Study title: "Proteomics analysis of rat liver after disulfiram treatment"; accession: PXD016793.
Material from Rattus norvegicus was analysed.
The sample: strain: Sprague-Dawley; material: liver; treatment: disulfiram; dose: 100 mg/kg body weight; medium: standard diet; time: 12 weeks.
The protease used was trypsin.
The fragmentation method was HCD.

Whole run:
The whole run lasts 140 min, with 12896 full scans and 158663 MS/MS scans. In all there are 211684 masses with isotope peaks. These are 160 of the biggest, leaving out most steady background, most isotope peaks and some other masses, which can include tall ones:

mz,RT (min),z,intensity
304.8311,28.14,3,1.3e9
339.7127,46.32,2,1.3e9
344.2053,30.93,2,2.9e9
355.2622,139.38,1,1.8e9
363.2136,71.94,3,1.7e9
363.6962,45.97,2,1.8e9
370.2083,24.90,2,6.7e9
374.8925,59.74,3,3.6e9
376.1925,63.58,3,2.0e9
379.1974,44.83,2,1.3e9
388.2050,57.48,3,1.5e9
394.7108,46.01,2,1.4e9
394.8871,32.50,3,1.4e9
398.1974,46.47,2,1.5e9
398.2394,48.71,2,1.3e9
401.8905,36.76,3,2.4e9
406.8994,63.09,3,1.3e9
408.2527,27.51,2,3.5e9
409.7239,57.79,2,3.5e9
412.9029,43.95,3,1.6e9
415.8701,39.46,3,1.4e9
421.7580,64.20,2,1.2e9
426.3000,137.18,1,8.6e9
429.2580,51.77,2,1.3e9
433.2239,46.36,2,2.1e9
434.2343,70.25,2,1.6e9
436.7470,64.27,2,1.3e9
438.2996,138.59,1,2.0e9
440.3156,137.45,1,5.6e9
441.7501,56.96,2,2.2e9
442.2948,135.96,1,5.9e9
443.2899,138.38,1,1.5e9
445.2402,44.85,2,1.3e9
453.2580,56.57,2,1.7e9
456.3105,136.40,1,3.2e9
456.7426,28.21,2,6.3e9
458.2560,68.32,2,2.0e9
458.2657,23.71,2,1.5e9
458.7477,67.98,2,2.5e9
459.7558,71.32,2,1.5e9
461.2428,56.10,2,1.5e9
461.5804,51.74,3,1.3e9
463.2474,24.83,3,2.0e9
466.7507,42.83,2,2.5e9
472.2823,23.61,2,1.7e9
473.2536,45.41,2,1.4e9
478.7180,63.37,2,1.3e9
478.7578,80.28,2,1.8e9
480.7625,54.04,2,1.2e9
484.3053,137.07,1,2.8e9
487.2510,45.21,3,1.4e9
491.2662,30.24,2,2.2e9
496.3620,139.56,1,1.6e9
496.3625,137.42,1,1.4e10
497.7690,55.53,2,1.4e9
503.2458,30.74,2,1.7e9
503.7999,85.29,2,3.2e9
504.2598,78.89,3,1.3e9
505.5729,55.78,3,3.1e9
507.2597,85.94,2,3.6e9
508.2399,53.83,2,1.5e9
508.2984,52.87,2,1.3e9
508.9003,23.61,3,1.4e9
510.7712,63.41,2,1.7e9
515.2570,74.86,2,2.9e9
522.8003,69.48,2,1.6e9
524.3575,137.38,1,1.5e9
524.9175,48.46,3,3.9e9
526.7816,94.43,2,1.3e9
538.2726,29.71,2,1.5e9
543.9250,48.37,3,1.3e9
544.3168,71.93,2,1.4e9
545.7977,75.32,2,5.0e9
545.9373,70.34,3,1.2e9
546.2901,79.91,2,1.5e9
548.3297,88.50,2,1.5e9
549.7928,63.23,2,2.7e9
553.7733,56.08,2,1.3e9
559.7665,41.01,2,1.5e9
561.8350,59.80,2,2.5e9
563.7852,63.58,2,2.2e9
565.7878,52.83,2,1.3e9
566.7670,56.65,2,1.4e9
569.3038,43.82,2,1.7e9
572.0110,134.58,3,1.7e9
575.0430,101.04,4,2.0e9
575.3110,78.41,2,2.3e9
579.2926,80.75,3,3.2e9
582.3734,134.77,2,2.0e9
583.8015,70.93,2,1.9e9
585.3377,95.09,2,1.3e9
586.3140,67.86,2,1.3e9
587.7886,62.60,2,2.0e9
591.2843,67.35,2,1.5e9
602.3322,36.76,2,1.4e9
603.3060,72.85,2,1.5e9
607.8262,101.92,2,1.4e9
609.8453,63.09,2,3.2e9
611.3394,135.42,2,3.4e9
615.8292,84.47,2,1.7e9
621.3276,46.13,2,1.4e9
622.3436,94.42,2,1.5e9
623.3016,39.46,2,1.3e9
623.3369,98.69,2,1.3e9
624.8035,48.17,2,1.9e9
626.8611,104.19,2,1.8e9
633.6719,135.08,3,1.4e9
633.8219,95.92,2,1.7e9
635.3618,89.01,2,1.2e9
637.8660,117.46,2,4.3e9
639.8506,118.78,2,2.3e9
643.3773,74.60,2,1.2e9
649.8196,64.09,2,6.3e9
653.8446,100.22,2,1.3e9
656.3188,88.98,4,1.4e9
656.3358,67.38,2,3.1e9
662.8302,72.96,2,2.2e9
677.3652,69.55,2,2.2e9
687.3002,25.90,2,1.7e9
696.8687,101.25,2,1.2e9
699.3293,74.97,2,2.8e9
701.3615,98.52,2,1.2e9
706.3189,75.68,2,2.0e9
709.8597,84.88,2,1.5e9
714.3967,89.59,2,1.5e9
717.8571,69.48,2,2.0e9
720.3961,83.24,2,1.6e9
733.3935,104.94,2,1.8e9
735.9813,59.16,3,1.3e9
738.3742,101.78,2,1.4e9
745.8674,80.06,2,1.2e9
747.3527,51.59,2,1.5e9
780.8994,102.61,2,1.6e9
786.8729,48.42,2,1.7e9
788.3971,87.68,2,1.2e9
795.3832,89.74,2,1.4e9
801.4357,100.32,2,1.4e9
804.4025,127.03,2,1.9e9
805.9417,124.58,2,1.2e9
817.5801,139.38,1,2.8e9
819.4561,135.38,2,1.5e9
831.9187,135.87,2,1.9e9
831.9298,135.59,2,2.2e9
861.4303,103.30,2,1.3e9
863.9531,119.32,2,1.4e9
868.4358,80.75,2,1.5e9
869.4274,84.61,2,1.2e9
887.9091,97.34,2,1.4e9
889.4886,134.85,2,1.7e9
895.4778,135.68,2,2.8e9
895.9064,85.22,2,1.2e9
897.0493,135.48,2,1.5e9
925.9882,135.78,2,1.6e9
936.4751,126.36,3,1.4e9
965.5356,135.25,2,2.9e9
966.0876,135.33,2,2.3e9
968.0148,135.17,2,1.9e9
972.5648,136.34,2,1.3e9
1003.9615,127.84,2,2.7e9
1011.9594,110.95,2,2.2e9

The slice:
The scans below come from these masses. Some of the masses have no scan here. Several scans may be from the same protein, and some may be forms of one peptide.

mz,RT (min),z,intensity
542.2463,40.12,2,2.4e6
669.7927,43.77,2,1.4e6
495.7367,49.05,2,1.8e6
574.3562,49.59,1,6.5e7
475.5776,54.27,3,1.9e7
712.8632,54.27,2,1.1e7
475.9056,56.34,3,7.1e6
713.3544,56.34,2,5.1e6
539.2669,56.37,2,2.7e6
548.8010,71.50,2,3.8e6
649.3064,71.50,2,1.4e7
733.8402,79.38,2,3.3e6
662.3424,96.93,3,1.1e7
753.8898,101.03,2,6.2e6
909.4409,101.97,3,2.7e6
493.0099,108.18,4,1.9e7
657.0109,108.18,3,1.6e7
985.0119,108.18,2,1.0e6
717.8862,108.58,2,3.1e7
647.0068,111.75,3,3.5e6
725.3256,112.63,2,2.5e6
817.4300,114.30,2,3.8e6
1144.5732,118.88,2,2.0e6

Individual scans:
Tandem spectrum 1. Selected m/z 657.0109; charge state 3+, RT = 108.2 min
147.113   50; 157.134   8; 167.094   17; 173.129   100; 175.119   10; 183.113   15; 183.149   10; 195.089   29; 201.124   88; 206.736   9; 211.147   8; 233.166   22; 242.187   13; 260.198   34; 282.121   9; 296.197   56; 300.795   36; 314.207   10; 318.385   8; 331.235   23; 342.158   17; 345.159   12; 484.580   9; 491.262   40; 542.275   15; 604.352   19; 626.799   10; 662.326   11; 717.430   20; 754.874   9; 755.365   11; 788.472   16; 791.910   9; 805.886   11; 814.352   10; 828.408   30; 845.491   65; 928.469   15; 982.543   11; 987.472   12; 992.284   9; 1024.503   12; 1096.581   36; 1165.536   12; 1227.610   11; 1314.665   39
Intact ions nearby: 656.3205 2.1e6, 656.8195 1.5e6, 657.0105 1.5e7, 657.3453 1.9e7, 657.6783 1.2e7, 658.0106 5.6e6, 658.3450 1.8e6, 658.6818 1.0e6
Best candidate: ISIFGHSMGGHGALIC[Carbamidomethyl]ALK (secure, 99%)
Assignments:
- 147.113: y1
- 167.094: int. GH-CO
- 173.129: a2
- 183.113: b2-H2O
- 195.089: int. GH
- 201.124: b2
- 242.187: y2-H2O
- 260.198: y2
- 282.121: int. GHS
- 296.197: b3-H2O
- 314.207: b3
- 331.235: y3
- 342.158: int. FGH
- 345.159: int. IC[Carbamidomethyl]A
- 491.262: y4
- 604.352: y5
- 626.799: b13²⁺
- 717.430: y6
- 754.874: y15²⁺
- 788.472: y7
- 828.408: y16²⁺
- 845.491: y8
- 928.469: y18²⁺
- 982.543: y9
- 987.472: b10
- 1096.581: y11
- 1314.665: y13

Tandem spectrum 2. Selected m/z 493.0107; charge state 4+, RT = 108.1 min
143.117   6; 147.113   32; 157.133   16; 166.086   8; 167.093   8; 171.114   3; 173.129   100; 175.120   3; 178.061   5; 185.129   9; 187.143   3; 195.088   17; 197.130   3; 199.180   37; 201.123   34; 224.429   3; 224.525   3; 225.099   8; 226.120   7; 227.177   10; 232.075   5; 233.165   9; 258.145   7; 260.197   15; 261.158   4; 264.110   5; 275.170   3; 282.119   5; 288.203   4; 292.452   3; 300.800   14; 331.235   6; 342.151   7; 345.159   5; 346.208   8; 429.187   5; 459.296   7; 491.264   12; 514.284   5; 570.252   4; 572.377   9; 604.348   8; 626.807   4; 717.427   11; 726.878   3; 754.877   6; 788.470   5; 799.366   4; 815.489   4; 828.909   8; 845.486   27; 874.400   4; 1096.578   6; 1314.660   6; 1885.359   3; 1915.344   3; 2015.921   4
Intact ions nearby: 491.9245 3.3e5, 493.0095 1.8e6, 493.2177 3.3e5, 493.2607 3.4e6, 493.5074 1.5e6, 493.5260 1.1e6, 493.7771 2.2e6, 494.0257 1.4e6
The same neutral mass as scan 1, in a different charge state and at about the same time. Recurring here: that scan's y4, y5, y6, y7, y8, y11, y13 and y15²⁺.
Best candidate: ISIFGHSMGGHGALIC[Carbamidomethyl]ALK (secure, 99%)
Assignments:
- 147.113: y1
- 157.133: int. AL-CO
- 167.093: int. GH-CO
- 173.129: a2
- 185.129: int. AL
- 195.088: int. GH
- 199.180: int. LI-CO
- 201.123: b2
- 225.099: int. HS
- 227.177: int. LI
- 232.075: int. C[Carbamidomethyl]A
- 233.165: int. IF-CO
- 260.197: y2
- 261.158: int. IF
- 264.110: int. GHS-H2O
- 282.119: int. GHS
- 331.235: y3
- 345.159: int. IC[Carbamidomethyl]A
- 429.187: int. FGHS
- 491.264: y4
- 604.348: y5
- 626.807: b13²⁺
- 717.427: y6
- 754.877: y15²⁺
- 788.470: y7
- 845.486: y8
- 1096.578: y11
- 1314.660: y13

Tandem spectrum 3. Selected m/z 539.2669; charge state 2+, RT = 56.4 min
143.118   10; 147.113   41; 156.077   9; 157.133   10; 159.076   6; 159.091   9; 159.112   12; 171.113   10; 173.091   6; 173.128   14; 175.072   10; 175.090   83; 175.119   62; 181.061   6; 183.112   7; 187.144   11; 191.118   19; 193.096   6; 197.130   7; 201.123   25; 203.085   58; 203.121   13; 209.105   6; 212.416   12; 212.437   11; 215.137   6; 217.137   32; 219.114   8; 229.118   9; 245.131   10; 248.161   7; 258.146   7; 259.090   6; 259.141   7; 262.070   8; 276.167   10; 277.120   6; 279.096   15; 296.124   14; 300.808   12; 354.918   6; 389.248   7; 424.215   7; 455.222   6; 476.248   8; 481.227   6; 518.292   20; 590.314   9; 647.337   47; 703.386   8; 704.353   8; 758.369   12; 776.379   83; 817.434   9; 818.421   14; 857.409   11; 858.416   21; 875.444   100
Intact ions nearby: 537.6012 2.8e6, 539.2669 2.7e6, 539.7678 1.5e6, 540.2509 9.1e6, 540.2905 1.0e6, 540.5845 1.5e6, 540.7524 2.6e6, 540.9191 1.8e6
Best candidate: AMVEEEITR (secure, 99%)
Assignments:
- 175.090: a2
- 175.119: y1
- 187.144: int. IT-CO
- 197.130: int. IT-H2O
- 201.123: int. VE-CO
- 203.085: b2
- 215.137: int. IT
- 229.118: int. VE
- 259.090: int. EE
- 259.141: y2-NH3
- 276.167: y2
- 389.248: y3
- 518.292: y4
- 647.337: y5
- 758.369: y6-H2O
- 776.379: y6
- 858.416: y7-NH3
- 875.444: y7

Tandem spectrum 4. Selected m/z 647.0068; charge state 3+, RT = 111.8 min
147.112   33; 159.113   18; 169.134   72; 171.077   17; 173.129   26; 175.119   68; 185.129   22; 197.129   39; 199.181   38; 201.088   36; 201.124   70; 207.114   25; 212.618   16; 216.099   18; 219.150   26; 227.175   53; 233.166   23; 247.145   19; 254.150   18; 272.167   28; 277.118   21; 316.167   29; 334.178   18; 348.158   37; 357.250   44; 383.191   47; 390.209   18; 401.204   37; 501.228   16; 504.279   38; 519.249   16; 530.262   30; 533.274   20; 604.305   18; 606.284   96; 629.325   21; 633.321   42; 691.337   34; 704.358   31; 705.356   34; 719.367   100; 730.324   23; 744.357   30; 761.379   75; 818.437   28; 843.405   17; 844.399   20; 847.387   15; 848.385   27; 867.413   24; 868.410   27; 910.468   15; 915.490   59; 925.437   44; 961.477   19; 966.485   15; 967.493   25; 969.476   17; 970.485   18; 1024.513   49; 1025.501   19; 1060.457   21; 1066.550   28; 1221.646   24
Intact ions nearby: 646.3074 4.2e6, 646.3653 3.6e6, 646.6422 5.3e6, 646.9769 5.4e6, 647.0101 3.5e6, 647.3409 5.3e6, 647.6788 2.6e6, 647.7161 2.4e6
Best candidate: TAFPHELEVPVLSESQR (probable, 90%)
Assignments:
- 175.119: y1
- 316.167: int. AFP
- 390.209: y3
- 401.204: y7-NH3²⁺
- 519.249: y4
- 606.284: y5
- 705.356: int. PHELEV
- 719.367: y6
- 818.437: y7
- 910.468: y16-H2O²⁺
- 915.490: y8
- 925.437: b8
- 1024.513: b9

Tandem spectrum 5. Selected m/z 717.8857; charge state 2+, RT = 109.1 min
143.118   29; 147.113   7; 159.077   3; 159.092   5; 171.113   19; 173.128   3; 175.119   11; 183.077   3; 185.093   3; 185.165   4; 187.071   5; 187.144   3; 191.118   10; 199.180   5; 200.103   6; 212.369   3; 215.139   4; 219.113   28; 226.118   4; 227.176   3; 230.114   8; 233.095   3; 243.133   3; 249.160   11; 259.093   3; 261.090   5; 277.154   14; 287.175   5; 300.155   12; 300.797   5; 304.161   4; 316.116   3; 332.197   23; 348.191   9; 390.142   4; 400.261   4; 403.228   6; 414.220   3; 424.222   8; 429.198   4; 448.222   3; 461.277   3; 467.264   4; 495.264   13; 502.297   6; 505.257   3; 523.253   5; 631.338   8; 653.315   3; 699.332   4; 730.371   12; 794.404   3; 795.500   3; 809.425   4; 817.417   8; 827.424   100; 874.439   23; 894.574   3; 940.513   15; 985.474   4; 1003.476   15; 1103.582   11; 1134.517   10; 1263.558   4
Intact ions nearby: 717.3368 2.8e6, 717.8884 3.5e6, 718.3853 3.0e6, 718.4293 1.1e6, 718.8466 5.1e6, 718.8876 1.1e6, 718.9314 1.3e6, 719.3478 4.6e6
Best candidate: FAIYLPPQAESAK (secure, 99%)
Assignments:
- 147.113: y1
- 159.077: int. SA
- 191.118: a2
- 200.103: int. QA
- 219.113: b2
- 226.118: int. PQ
- 249.160: int. IY-CO
- 277.154: int. IY
- 287.175: y3-H2O
- 332.197: b3
- 348.191: int. AIY
- 414.220: y8²⁺
- 461.277: int. AIYL
- 467.264: a4
- 495.264: b4
- 505.257: y5
- 523.253: int. PPQAE
- 730.371: y7
- 809.425: y8-H2O
- 827.424: y8
- 940.513: y9
- 1103.582: y10

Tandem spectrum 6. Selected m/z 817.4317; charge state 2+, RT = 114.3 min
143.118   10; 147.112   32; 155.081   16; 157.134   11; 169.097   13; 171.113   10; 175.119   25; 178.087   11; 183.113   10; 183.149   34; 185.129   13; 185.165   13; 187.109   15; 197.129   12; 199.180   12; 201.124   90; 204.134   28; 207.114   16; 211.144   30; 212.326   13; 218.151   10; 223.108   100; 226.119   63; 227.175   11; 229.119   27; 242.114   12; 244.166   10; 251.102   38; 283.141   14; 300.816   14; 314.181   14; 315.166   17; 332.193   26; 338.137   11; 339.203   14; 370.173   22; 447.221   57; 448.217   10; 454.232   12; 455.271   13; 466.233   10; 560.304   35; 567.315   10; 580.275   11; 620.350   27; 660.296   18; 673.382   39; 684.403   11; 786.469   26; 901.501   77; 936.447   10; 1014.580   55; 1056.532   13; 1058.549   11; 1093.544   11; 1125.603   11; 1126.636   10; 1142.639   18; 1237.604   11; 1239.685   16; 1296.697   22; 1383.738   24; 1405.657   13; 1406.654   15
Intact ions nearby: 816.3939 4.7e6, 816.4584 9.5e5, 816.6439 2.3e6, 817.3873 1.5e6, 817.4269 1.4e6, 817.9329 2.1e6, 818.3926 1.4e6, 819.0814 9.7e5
Best candidate: SYSGPQIDILIDQGK (probable, 90%)
Assignments:
- 147.112: y1
- 155.081: int. GP
- 187.109: y2-NH3
- 199.180: int. IL-CO
- 201.124: int. ID-CO
- 204.134: y2
- 223.108: a2
- 226.119: int. PQ
- 227.175: int. IL
- 229.119: int. ID
- 242.114: int. SGP
- 251.102: b2
- 283.141: int. GPQ
- 314.181: y3-H2O
- 315.166: y3-NH3
- 332.193: y3
- 338.137: b3
- 339.203: int. PQI
- 370.173: int. SGPQ
- 447.221: y4
- 454.232: int. PQID
- 560.304: y5
- 567.315: int. PQIDI
- 620.350: y11²⁺
- 673.382: y6
- 786.469: y7
- 901.501: y8
- 1014.580: y9
- 1056.532: b10-H2O
- 1125.603: y10-NH3
- 1142.639: y10
- 1239.685: y11
- 1296.697: y12
- 1383.738: y13

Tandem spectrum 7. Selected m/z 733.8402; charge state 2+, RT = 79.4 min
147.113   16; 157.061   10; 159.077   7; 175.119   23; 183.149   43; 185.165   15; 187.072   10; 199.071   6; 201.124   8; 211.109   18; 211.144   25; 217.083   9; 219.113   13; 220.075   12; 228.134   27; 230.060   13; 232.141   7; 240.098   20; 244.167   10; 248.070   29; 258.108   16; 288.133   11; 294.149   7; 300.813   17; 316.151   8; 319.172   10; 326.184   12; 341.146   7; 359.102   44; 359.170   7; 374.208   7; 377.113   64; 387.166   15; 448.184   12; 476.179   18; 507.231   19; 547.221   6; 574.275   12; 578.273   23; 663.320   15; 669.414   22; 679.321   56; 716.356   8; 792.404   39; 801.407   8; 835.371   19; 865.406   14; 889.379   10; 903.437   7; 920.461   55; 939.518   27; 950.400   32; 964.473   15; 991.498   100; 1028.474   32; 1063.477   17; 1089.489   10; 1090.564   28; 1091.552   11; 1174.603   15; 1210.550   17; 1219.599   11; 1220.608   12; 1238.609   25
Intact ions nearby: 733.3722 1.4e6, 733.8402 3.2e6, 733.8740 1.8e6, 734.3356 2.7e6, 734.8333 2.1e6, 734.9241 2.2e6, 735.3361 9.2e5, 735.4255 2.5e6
Best candidate: C[Carbamidomethyl]SEVAQLTAGMSGR (secure, 99%)
Assignments:
- 175.119: y1
- 199.071: int. SE-H2O
- 217.083: int. SE
- 220.075: a2
- 230.060: b2-H2O
- 232.141: y2
- 248.070: b2
- 316.151: int. SEV
- 319.172: y3
- 359.102: b3-H2O
- 377.113: b3
- 448.184: a4
- 476.179: b4
- 507.231: y5
- 547.221: b5
- 578.273: y6
- 679.321: y7
- 792.404: y8
- 903.437: y9-NH3
- 920.461: y9
- 991.498: y10
- 1090.564: y11
- 1219.599: y12
- 1220.608: y12 iso1

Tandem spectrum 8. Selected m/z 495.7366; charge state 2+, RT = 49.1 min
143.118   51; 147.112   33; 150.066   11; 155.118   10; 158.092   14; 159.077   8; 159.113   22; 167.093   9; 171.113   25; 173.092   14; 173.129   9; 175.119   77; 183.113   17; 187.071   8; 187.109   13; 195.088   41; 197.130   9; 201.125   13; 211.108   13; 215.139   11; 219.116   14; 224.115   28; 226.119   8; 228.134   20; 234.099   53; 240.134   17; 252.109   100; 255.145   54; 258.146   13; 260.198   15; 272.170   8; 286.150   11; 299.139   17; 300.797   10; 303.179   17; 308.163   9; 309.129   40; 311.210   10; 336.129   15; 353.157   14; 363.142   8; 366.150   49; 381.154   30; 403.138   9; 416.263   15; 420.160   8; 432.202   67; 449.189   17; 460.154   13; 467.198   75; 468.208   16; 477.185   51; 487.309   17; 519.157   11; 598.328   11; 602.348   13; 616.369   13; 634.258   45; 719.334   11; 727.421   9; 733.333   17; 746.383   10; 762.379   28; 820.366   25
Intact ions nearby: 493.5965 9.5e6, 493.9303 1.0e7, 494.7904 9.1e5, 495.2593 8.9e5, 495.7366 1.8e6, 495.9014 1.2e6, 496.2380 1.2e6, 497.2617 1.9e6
Best candidate: GLSVSDPC[Carbamidomethyl]R (favoured, 75%)
Assignments:
- 143.118: a2
- 158.092: y1-NH3
- 171.113: b2
- 175.119: y1
- 240.134: b3-H2O
- 258.146: b3
- 432.202: y3
- 460.154: int. SDPC[Carbamidomethyl]
- 634.258: y5
- 733.333: y6
- 820.366: y7

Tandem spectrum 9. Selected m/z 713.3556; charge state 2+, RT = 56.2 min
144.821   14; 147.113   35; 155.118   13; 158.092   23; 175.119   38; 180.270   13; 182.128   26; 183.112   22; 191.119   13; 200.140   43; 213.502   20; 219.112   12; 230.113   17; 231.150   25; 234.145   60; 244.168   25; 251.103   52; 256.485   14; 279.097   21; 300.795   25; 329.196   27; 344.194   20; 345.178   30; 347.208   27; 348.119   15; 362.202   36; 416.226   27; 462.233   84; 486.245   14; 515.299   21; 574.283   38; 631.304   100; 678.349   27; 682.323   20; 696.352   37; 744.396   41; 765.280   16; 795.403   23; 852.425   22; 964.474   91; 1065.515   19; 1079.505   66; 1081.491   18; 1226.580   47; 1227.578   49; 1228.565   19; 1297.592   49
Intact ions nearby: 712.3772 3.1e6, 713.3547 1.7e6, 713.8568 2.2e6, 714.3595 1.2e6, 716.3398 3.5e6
Best candidate: KAFN[Deamidated]GYLGPDQSK (secure, 99%)
Assignments:
- 147.113: y1
- 182.128: b2-H2O
- 183.112: b2-NH3
- 191.119: int. AF-CO
- 200.140: b2
- 219.112: int. AF
- 234.145: y2
- 329.196: b3-H2O
- 344.194: y3-H2O
- 345.178: y3-NH3
- 347.208: b3
- 362.202: y3
- 462.233: b4
- 574.283: y5
- 631.304: y6
- 682.323: b6
- 744.396: y7
- 795.403: b7
- 852.425: b8
- 964.474: y9
- 1079.505: y10
- 1226.580: y11
- 1227.578: y11 iso1

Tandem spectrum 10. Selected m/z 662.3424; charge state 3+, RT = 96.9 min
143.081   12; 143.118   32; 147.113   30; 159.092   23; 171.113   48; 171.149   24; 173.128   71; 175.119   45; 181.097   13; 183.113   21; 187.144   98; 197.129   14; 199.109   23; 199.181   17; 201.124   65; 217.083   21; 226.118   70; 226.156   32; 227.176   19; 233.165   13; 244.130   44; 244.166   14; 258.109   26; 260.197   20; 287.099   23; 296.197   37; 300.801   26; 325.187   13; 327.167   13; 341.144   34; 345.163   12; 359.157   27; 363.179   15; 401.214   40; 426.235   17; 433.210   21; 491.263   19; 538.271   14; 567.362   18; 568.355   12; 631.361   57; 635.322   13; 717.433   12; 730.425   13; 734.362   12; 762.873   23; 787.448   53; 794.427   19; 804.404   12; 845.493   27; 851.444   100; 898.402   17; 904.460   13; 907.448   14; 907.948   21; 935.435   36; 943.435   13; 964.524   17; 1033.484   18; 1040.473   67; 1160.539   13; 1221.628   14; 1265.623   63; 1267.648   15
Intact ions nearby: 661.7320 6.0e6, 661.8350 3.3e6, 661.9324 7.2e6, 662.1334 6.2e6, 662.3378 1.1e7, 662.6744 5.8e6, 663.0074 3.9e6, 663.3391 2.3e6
Relative to scan 2, this peptide measures about 15.99 Da heavier. Recurring here: scan 2's b2, y1, y2, y4, y6 and y8. Moved by the same mass, divided by the ion's charge: that scan's y15²⁺ to 762.873.
Best candidate: ISIFGHSM[Oxidation]GGHGALIC[Carbamidomethyl]ALK (probable, 90%)
Assignments:
- 147.113: y1
- 173.128: a2
- 183.113: b2-H2O
- 201.124: b2
- 260.197: y2
- 296.197: b3-H2O
- 491.263: y4
- 717.433: y6
- 734.362: y14²⁺
- 762.873: y15²⁺
- 845.493: y8
Likely interfering peptide: AADTIGYPVM[Oxidation]IR, charge 2, m/z 661.84; its peaks: b2 143.081, y1 175.119, b3 258.109, b4 359.157, y5 631.361, y6 794.427, y7 851.444, y8 964.524

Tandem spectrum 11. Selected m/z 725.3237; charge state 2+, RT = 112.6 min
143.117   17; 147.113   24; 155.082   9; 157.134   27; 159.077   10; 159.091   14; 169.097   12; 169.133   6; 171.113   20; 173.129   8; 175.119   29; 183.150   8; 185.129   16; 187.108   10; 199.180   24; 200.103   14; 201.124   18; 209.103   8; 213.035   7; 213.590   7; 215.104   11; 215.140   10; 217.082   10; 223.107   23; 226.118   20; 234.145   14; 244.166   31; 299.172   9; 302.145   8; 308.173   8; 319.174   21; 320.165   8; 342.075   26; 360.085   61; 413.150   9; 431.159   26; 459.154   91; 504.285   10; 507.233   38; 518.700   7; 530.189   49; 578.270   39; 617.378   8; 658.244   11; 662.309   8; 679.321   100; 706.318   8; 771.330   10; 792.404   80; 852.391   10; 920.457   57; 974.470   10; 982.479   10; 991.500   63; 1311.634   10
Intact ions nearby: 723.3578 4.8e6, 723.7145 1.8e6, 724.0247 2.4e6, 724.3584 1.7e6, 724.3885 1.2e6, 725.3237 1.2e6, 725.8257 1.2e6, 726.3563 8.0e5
Against scan 7, the neutral mass is about 17.03 Da lighter. The peaks in common include that scan's y1, y3, y5, y6, y7, y8, y9 and y10. Moved by the same mass: that scan's b3 to 360.085, b4 to 459.154, b5 to 530.189.
Best candidate: C[Pyro-carbamidomethyl]SEVAQLTAGMSGR (favoured, 75%)
Assignments:
- 143.117: int. VA-CO
- 171.113: int. VA
- 175.119: y1
- 200.103: int. AQ
- 213.035: b2-H2O
- 215.140: int. LT
- 217.082: int. SE
- 299.172: int. VAQ
- 302.145: y3-NH3
- 319.174: y3
- 342.075: b3-H2O
- 360.085: b3
- 431.159: a4
- 459.154: b4
- 507.233: y5
- 530.189: b5
- 578.270: y6
- 658.244: b6
- 679.321: y7
- 771.330: b7
- 792.404: y8
- 920.457: y9
- 974.470: y10-NH3
- 991.500: y10

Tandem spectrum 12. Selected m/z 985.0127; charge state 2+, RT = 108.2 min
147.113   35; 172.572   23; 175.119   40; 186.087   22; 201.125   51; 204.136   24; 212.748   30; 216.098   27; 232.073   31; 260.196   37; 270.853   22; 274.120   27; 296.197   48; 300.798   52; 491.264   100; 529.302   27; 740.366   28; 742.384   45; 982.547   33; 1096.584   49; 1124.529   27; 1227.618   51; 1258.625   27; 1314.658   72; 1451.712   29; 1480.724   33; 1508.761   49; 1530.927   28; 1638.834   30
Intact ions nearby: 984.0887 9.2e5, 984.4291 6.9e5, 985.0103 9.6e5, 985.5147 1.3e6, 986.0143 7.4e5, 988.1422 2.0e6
Same neutral mass as scan 1, at another charge and at about the same time. Recurring here: that scan's b2, y1, y2, y4, y9, y11 and y13.
Best candidate: ISIFGHSMGGHGALIC[Carbamidomethyl]ALK (secure, 99%)
Assignments:
- 147.113: y1
- 201.125: b2
- 232.073: int. C[Carbamidomethyl]A
- 260.196: y2
- 274.120: int. IC[Carbamidomethyl]
- 296.197: b3-H2O
- 491.264: y4
- 742.384: b7
- 982.547: y9
- 1096.584: y11
- 1124.529: b11
- 1227.618: y12
- 1314.658: y13
- 1451.712: y14
- 1508.761: y15

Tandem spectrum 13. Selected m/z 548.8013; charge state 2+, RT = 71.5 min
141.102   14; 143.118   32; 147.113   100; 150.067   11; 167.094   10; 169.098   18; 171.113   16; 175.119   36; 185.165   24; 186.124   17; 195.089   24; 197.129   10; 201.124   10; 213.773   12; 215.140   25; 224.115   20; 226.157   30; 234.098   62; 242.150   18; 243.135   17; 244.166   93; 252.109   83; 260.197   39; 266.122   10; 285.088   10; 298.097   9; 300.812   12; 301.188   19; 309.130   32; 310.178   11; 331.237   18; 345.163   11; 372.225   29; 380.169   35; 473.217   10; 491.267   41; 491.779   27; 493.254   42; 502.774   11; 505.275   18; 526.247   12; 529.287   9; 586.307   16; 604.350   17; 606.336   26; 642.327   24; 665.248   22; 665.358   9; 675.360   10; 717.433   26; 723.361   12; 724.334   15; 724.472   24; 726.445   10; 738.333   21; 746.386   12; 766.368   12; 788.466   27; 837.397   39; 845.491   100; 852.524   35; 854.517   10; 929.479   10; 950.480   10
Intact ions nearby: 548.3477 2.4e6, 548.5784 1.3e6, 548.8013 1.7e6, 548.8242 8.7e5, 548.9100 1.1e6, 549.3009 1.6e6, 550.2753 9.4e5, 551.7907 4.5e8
Relative to scan 12, this peptide measures about 872.42 Da lighter. Recurring here: scan 12's y1, y2 and y4. Moved by the same mass: scan 12's b11 to 252.109 (b3 here).
Best candidate: GGHGALIC[Carbamidomethyl]ALK (secure, 99%)
Assignments:
- 147.113: y1
- 167.094: int. GH-CO
- 195.089: int. GH
- 224.115: a3
- 234.098: b3-H2O
- 242.150: int. GAL
- 252.109: b3
- 260.197: y2
- 309.130: b4
- 331.237: y3
- 380.169: b5
- 491.267: y4
- 491.779: y9²⁺
- 493.254: b6
- 604.350: y5
- 606.336: b7
- 717.433: y6
- 766.368: b8
- 788.466: y7
- 837.397: b9
- 845.491: y8
- 950.480: b10

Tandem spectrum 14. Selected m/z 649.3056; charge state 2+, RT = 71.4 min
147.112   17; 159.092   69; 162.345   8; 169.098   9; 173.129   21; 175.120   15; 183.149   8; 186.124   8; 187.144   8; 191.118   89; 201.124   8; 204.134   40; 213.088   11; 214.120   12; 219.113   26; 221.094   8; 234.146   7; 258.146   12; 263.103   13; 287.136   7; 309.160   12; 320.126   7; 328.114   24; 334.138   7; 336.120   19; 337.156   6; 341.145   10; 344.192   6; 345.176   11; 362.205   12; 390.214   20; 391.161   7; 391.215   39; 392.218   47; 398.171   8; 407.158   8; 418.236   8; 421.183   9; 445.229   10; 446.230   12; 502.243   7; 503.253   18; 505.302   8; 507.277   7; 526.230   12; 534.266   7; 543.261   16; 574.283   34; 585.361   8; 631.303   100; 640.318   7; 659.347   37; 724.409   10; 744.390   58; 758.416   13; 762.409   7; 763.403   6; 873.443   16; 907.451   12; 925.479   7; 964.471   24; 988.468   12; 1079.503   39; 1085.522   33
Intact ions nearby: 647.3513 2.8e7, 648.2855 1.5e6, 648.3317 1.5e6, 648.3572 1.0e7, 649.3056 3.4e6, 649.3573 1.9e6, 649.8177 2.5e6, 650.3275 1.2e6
Compared with scan 9, the neutral mass is about 128.10 Da lighter. The peaks in common include that scan's y1, y2, y3, y5, y6, y7, y9 and y10. Moved by the same mass: scan 9's b3 to 219.113 (b2 here), b4 to 334.138 (b3 here).
Best candidate: AFN[Deamidated]GYLGPDQSK (secure, 99%)
Assignments:
- 147.112: y1
- 191.118: a2
- 219.113: b2
- 234.146: y2
- 320.126: int. FN[Deamidated]G
- 334.138: b3
- 336.120: int. N[Deamidated]GY
- 341.145: int. PDQ
- 344.192: y3-H2O
- 345.176: y3-NH3
- 362.205: y3
- 391.161: b4
- 445.229: y8-H2O²⁺
- 574.283: y5
- 631.303: y6
- 744.390: y7
- 907.451: y8
- 964.471: y9
- 1079.503: y10

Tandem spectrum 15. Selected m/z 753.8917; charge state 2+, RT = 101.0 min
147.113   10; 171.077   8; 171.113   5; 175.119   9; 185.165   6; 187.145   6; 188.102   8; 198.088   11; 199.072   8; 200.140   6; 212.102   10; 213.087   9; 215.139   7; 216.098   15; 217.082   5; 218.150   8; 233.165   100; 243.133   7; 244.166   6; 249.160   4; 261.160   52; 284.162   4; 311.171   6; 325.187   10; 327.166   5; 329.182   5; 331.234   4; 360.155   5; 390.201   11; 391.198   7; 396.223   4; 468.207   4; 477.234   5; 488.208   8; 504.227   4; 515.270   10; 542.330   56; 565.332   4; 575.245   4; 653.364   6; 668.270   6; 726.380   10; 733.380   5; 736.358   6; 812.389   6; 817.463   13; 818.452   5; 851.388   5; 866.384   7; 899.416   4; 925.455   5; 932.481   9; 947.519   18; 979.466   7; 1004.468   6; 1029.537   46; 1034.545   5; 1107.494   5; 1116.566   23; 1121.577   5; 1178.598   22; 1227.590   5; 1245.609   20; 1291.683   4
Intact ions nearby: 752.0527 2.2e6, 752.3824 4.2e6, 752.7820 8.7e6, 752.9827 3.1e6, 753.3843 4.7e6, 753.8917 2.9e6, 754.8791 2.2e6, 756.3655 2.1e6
Best candidate: NTIGSSPVADFSAIK (secure, 98%)
Assignments:
- 147.113: y1
- 188.102: a2
- 198.088: b2-H2O
- 199.072: b2-NH3
- 216.098: b2
- 311.171: b3-H2O
- 329.182: b3
- 331.234: y3
- 565.332: y5
- 733.380: y7-H2O
- 947.519: y9
- 1034.545: y10
- 1121.577: y11
- 1178.598: y12
- 1291.683: y13
Likely interfering peptide: FLESPDFQPNIAK, charge 2, m/z 753.38; its peaks: y2 218.150, b2 261.160, b3 390.201, b4 477.234, y5 542.330, y8 932.481, y9 1029.537, y10 1116.566, y11 1245.609

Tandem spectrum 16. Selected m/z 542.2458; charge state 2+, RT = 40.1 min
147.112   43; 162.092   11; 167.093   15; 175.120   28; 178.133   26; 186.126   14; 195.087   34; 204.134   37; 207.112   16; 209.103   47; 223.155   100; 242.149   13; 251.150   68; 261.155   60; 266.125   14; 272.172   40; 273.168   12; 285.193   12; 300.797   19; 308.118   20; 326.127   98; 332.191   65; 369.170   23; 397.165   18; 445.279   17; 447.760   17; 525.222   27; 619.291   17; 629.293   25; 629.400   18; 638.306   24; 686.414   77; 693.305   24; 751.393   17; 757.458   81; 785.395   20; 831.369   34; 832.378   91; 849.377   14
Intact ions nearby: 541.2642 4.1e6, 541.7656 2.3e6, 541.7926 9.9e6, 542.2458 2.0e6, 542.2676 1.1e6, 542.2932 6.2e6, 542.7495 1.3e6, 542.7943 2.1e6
Best candidate: none found
Seems to contain ions of: MGHAGAIIAGGK, charge 2, m/z 541.79; its peaks: y1 147.112, y2 204.134, y3 261.155, b3 326.127, y4 332.191, b4 397.165, y5 445.279, b6 525.222, y7 629.400, b7 638.306, b8 751.393, y9 757.458

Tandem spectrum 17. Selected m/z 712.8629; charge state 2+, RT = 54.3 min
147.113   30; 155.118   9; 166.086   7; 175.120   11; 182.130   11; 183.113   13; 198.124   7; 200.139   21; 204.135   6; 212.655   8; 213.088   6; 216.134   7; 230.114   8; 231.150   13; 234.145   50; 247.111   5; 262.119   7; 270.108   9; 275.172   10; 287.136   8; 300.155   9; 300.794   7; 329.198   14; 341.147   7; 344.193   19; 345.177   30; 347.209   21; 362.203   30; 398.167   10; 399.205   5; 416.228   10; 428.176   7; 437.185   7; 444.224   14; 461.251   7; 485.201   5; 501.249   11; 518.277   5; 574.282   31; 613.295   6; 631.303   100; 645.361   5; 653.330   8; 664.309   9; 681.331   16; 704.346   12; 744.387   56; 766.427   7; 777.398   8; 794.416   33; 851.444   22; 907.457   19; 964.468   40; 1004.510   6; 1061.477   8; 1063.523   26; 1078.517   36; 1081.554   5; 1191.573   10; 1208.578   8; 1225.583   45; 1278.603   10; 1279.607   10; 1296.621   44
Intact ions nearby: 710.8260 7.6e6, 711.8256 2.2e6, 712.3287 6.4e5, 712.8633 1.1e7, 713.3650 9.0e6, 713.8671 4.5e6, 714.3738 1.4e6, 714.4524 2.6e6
Compared with scan 9, the neutral mass is about 0.99 Da lighter. Shared peaks include that scan's b3, y1, y2, y3, y5, y6, y7 and y9. Moved by the same mass: scan 9's b4 to 461.251, b6 to 681.331, b7 to 794.416, b8 to 851.444, y10 to 1078.517.
Best candidate: KAFNGYLGPDQSK (secure, 99%)
Assignments:
- 147.113: y1
- 182.130: b2-H2O
- 183.113: b2-NH3
- 200.139: b2
- 213.088: int. PD
- 216.134: y2-H2O
- 234.145: y2
- 262.119: int. FN
- 270.108: int. GPD
- 329.198: b3-H2O
- 341.147: int. PDQ
- 344.193: y3-H2O
- 345.177: y3-NH3
- 347.209: b3
- 362.203: y3
- 398.167: int. GPDQ
- 428.176: int. PDQS
- 444.224: b4-NH3
- 461.251: b4
- 501.249: b5-NH3
- 518.277: b5
- 574.282: y5
- 613.295: y11²⁺
- 631.303: y6
- 664.309: b6-NH3
- 681.331: b6
- 704.346: p-NH3²⁺
- 744.387: y7
- 766.427: a7
- 777.398: b7-NH3
- 794.416: b7
- 851.444: b8
- 907.457: y8
- 964.468: y9
- 1061.477: y10-NH3
- 1063.523: b10
- 1078.517: y10
- 1191.573: b11
- 1225.583: y11
- 1278.603: b12
- 1279.607: y12-NH3
- 1296.621: y12

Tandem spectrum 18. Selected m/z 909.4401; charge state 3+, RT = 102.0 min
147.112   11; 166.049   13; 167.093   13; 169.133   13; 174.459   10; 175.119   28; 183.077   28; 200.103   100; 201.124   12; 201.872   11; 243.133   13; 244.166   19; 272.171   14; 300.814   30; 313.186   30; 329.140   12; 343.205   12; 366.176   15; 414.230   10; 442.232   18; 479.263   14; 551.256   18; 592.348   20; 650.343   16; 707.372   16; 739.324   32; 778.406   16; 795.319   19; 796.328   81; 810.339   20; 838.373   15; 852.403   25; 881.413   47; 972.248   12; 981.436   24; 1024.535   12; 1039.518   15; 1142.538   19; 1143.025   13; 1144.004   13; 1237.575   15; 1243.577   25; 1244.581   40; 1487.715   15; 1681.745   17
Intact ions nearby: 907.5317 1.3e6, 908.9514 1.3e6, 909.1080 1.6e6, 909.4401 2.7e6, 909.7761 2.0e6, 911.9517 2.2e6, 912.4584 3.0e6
Best candidate: AQLEPLQQHLQDSQQEISSMQMR with an M+1 precursor (probable, 85%)
Assignments:
- 175.119: y1
- 183.077: b2-NH3
- 200.103: b2
- 313.186: b3
- 442.232: b4
- 739.324: y6
- 852.403: y7
- 981.436: y8
- 1142.538: y19²⁺
- 1237.575: y10

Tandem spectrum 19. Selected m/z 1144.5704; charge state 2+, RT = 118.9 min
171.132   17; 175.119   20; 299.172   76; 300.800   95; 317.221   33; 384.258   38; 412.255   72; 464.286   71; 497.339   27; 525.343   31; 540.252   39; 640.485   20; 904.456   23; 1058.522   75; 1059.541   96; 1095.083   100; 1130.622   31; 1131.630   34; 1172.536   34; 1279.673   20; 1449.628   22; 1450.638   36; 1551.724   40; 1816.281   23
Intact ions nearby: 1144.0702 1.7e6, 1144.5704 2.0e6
Best candidate: unidentified

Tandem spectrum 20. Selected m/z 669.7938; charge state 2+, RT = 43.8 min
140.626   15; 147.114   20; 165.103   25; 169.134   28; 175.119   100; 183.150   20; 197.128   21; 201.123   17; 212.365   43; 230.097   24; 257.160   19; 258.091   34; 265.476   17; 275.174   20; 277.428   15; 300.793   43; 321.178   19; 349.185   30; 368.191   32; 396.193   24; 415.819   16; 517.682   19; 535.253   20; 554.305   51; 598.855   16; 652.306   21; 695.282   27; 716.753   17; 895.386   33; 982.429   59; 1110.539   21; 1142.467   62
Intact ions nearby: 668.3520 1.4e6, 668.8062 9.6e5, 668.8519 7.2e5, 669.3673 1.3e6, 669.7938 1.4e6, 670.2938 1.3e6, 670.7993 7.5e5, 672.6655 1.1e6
Best candidate: VPC[Carbamidomethyl]SSLC[Carbamidomethyl]ADSSR (secure, 99%)
Assignments:
- 169.134: a2
- 175.119: y1
- 197.128: b2
- 201.123: int. SL
- 230.097: int. PC[Carbamidomethyl]-CO
- 258.091: int. PC[Carbamidomethyl]
- 349.185: y3
- 535.253: y5
- 695.282: y6
- 895.386: y8
- 982.429: y9
- 1142.467: y10

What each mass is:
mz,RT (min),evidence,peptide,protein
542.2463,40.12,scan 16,unassigned,-
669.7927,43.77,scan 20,VPC[Carbamidomethyl]SSLC[Carbamidomethyl]ADSSR,Pex6
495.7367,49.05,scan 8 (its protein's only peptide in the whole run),GLSVSDPC[Carbamidomethyl]R (uncertain),"RCG49104 (A6IFD4), if the peptide is right (rests on one peptide)"
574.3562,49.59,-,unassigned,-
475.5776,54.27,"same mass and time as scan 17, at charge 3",KAFNGYLGPDQSK,Esd
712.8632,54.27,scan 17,KAFNGYLGPDQSK,Esd
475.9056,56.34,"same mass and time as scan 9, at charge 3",KAFN[Deamidated]GYLGPDQSK,Esd
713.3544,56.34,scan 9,KAFN[Deamidated]GYLGPDQSK,Esd
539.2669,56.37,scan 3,AMVEEEITR,Gak
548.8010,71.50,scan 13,GGHGALIC[Carbamidomethyl]ALK,Esd
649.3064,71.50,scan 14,AFN[Deamidated]GYLGPDQSK,Esd
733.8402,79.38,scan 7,C[Carbamidomethyl]SEVAQLTAGMSGR,Atad3a
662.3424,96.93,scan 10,ISIFGHSM[Oxidation]GGHGALIC[Carbamidomethyl]ALK,Esd
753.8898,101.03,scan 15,NTIGSSPVADFSAIK,Eps15
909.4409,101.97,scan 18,AQLEPLQQHLQDSQQEISSMQMR with an M+1 precursor,Eps15
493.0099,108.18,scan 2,ISIFGHSMGGHGALIC[Carbamidomethyl]ALK,Esd
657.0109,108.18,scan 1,ISIFGHSMGGHGALIC[Carbamidomethyl]ALK,Esd
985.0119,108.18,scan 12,ISIFGHSMGGHGALIC[Carbamidomethyl]ALK,Esd
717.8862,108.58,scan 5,FAIYLPPQAESAK,Esd
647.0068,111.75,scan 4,TAFPHELEVPVLSESQR,Pex6
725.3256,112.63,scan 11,C[Pyro-carbamidomethyl]SEVAQLTAGMSGR (uncertain),"Atad3a, if the peptide is right"
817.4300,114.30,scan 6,SYSGPQIDILIDQGK,Esd
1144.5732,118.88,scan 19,unassigned,-

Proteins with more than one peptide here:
- Scans 1, 2, 5, 6, 9, 10, 12, 13, 14 and 17: 6 peptides of S-formylglutathione hydrolase (Esd, B0BNE5). These scans cover residues 32-44, 143-161, 186-198 and 210-224 of its 282 residues.
- Scans 4 and 20: 2 peptides of Peroxisomal ATPase PEX6 (Pex6, P54777). These scans cover residues 494-505 and 585-601 of its 978 residues.
- Scans 15 and 18: 2 peptides of Epidermal growth factor receptor pathway substrate 15 (Eps15, A0A8I5YC99). These scans cover residues 355-369 and 509-531 of its 933 residues.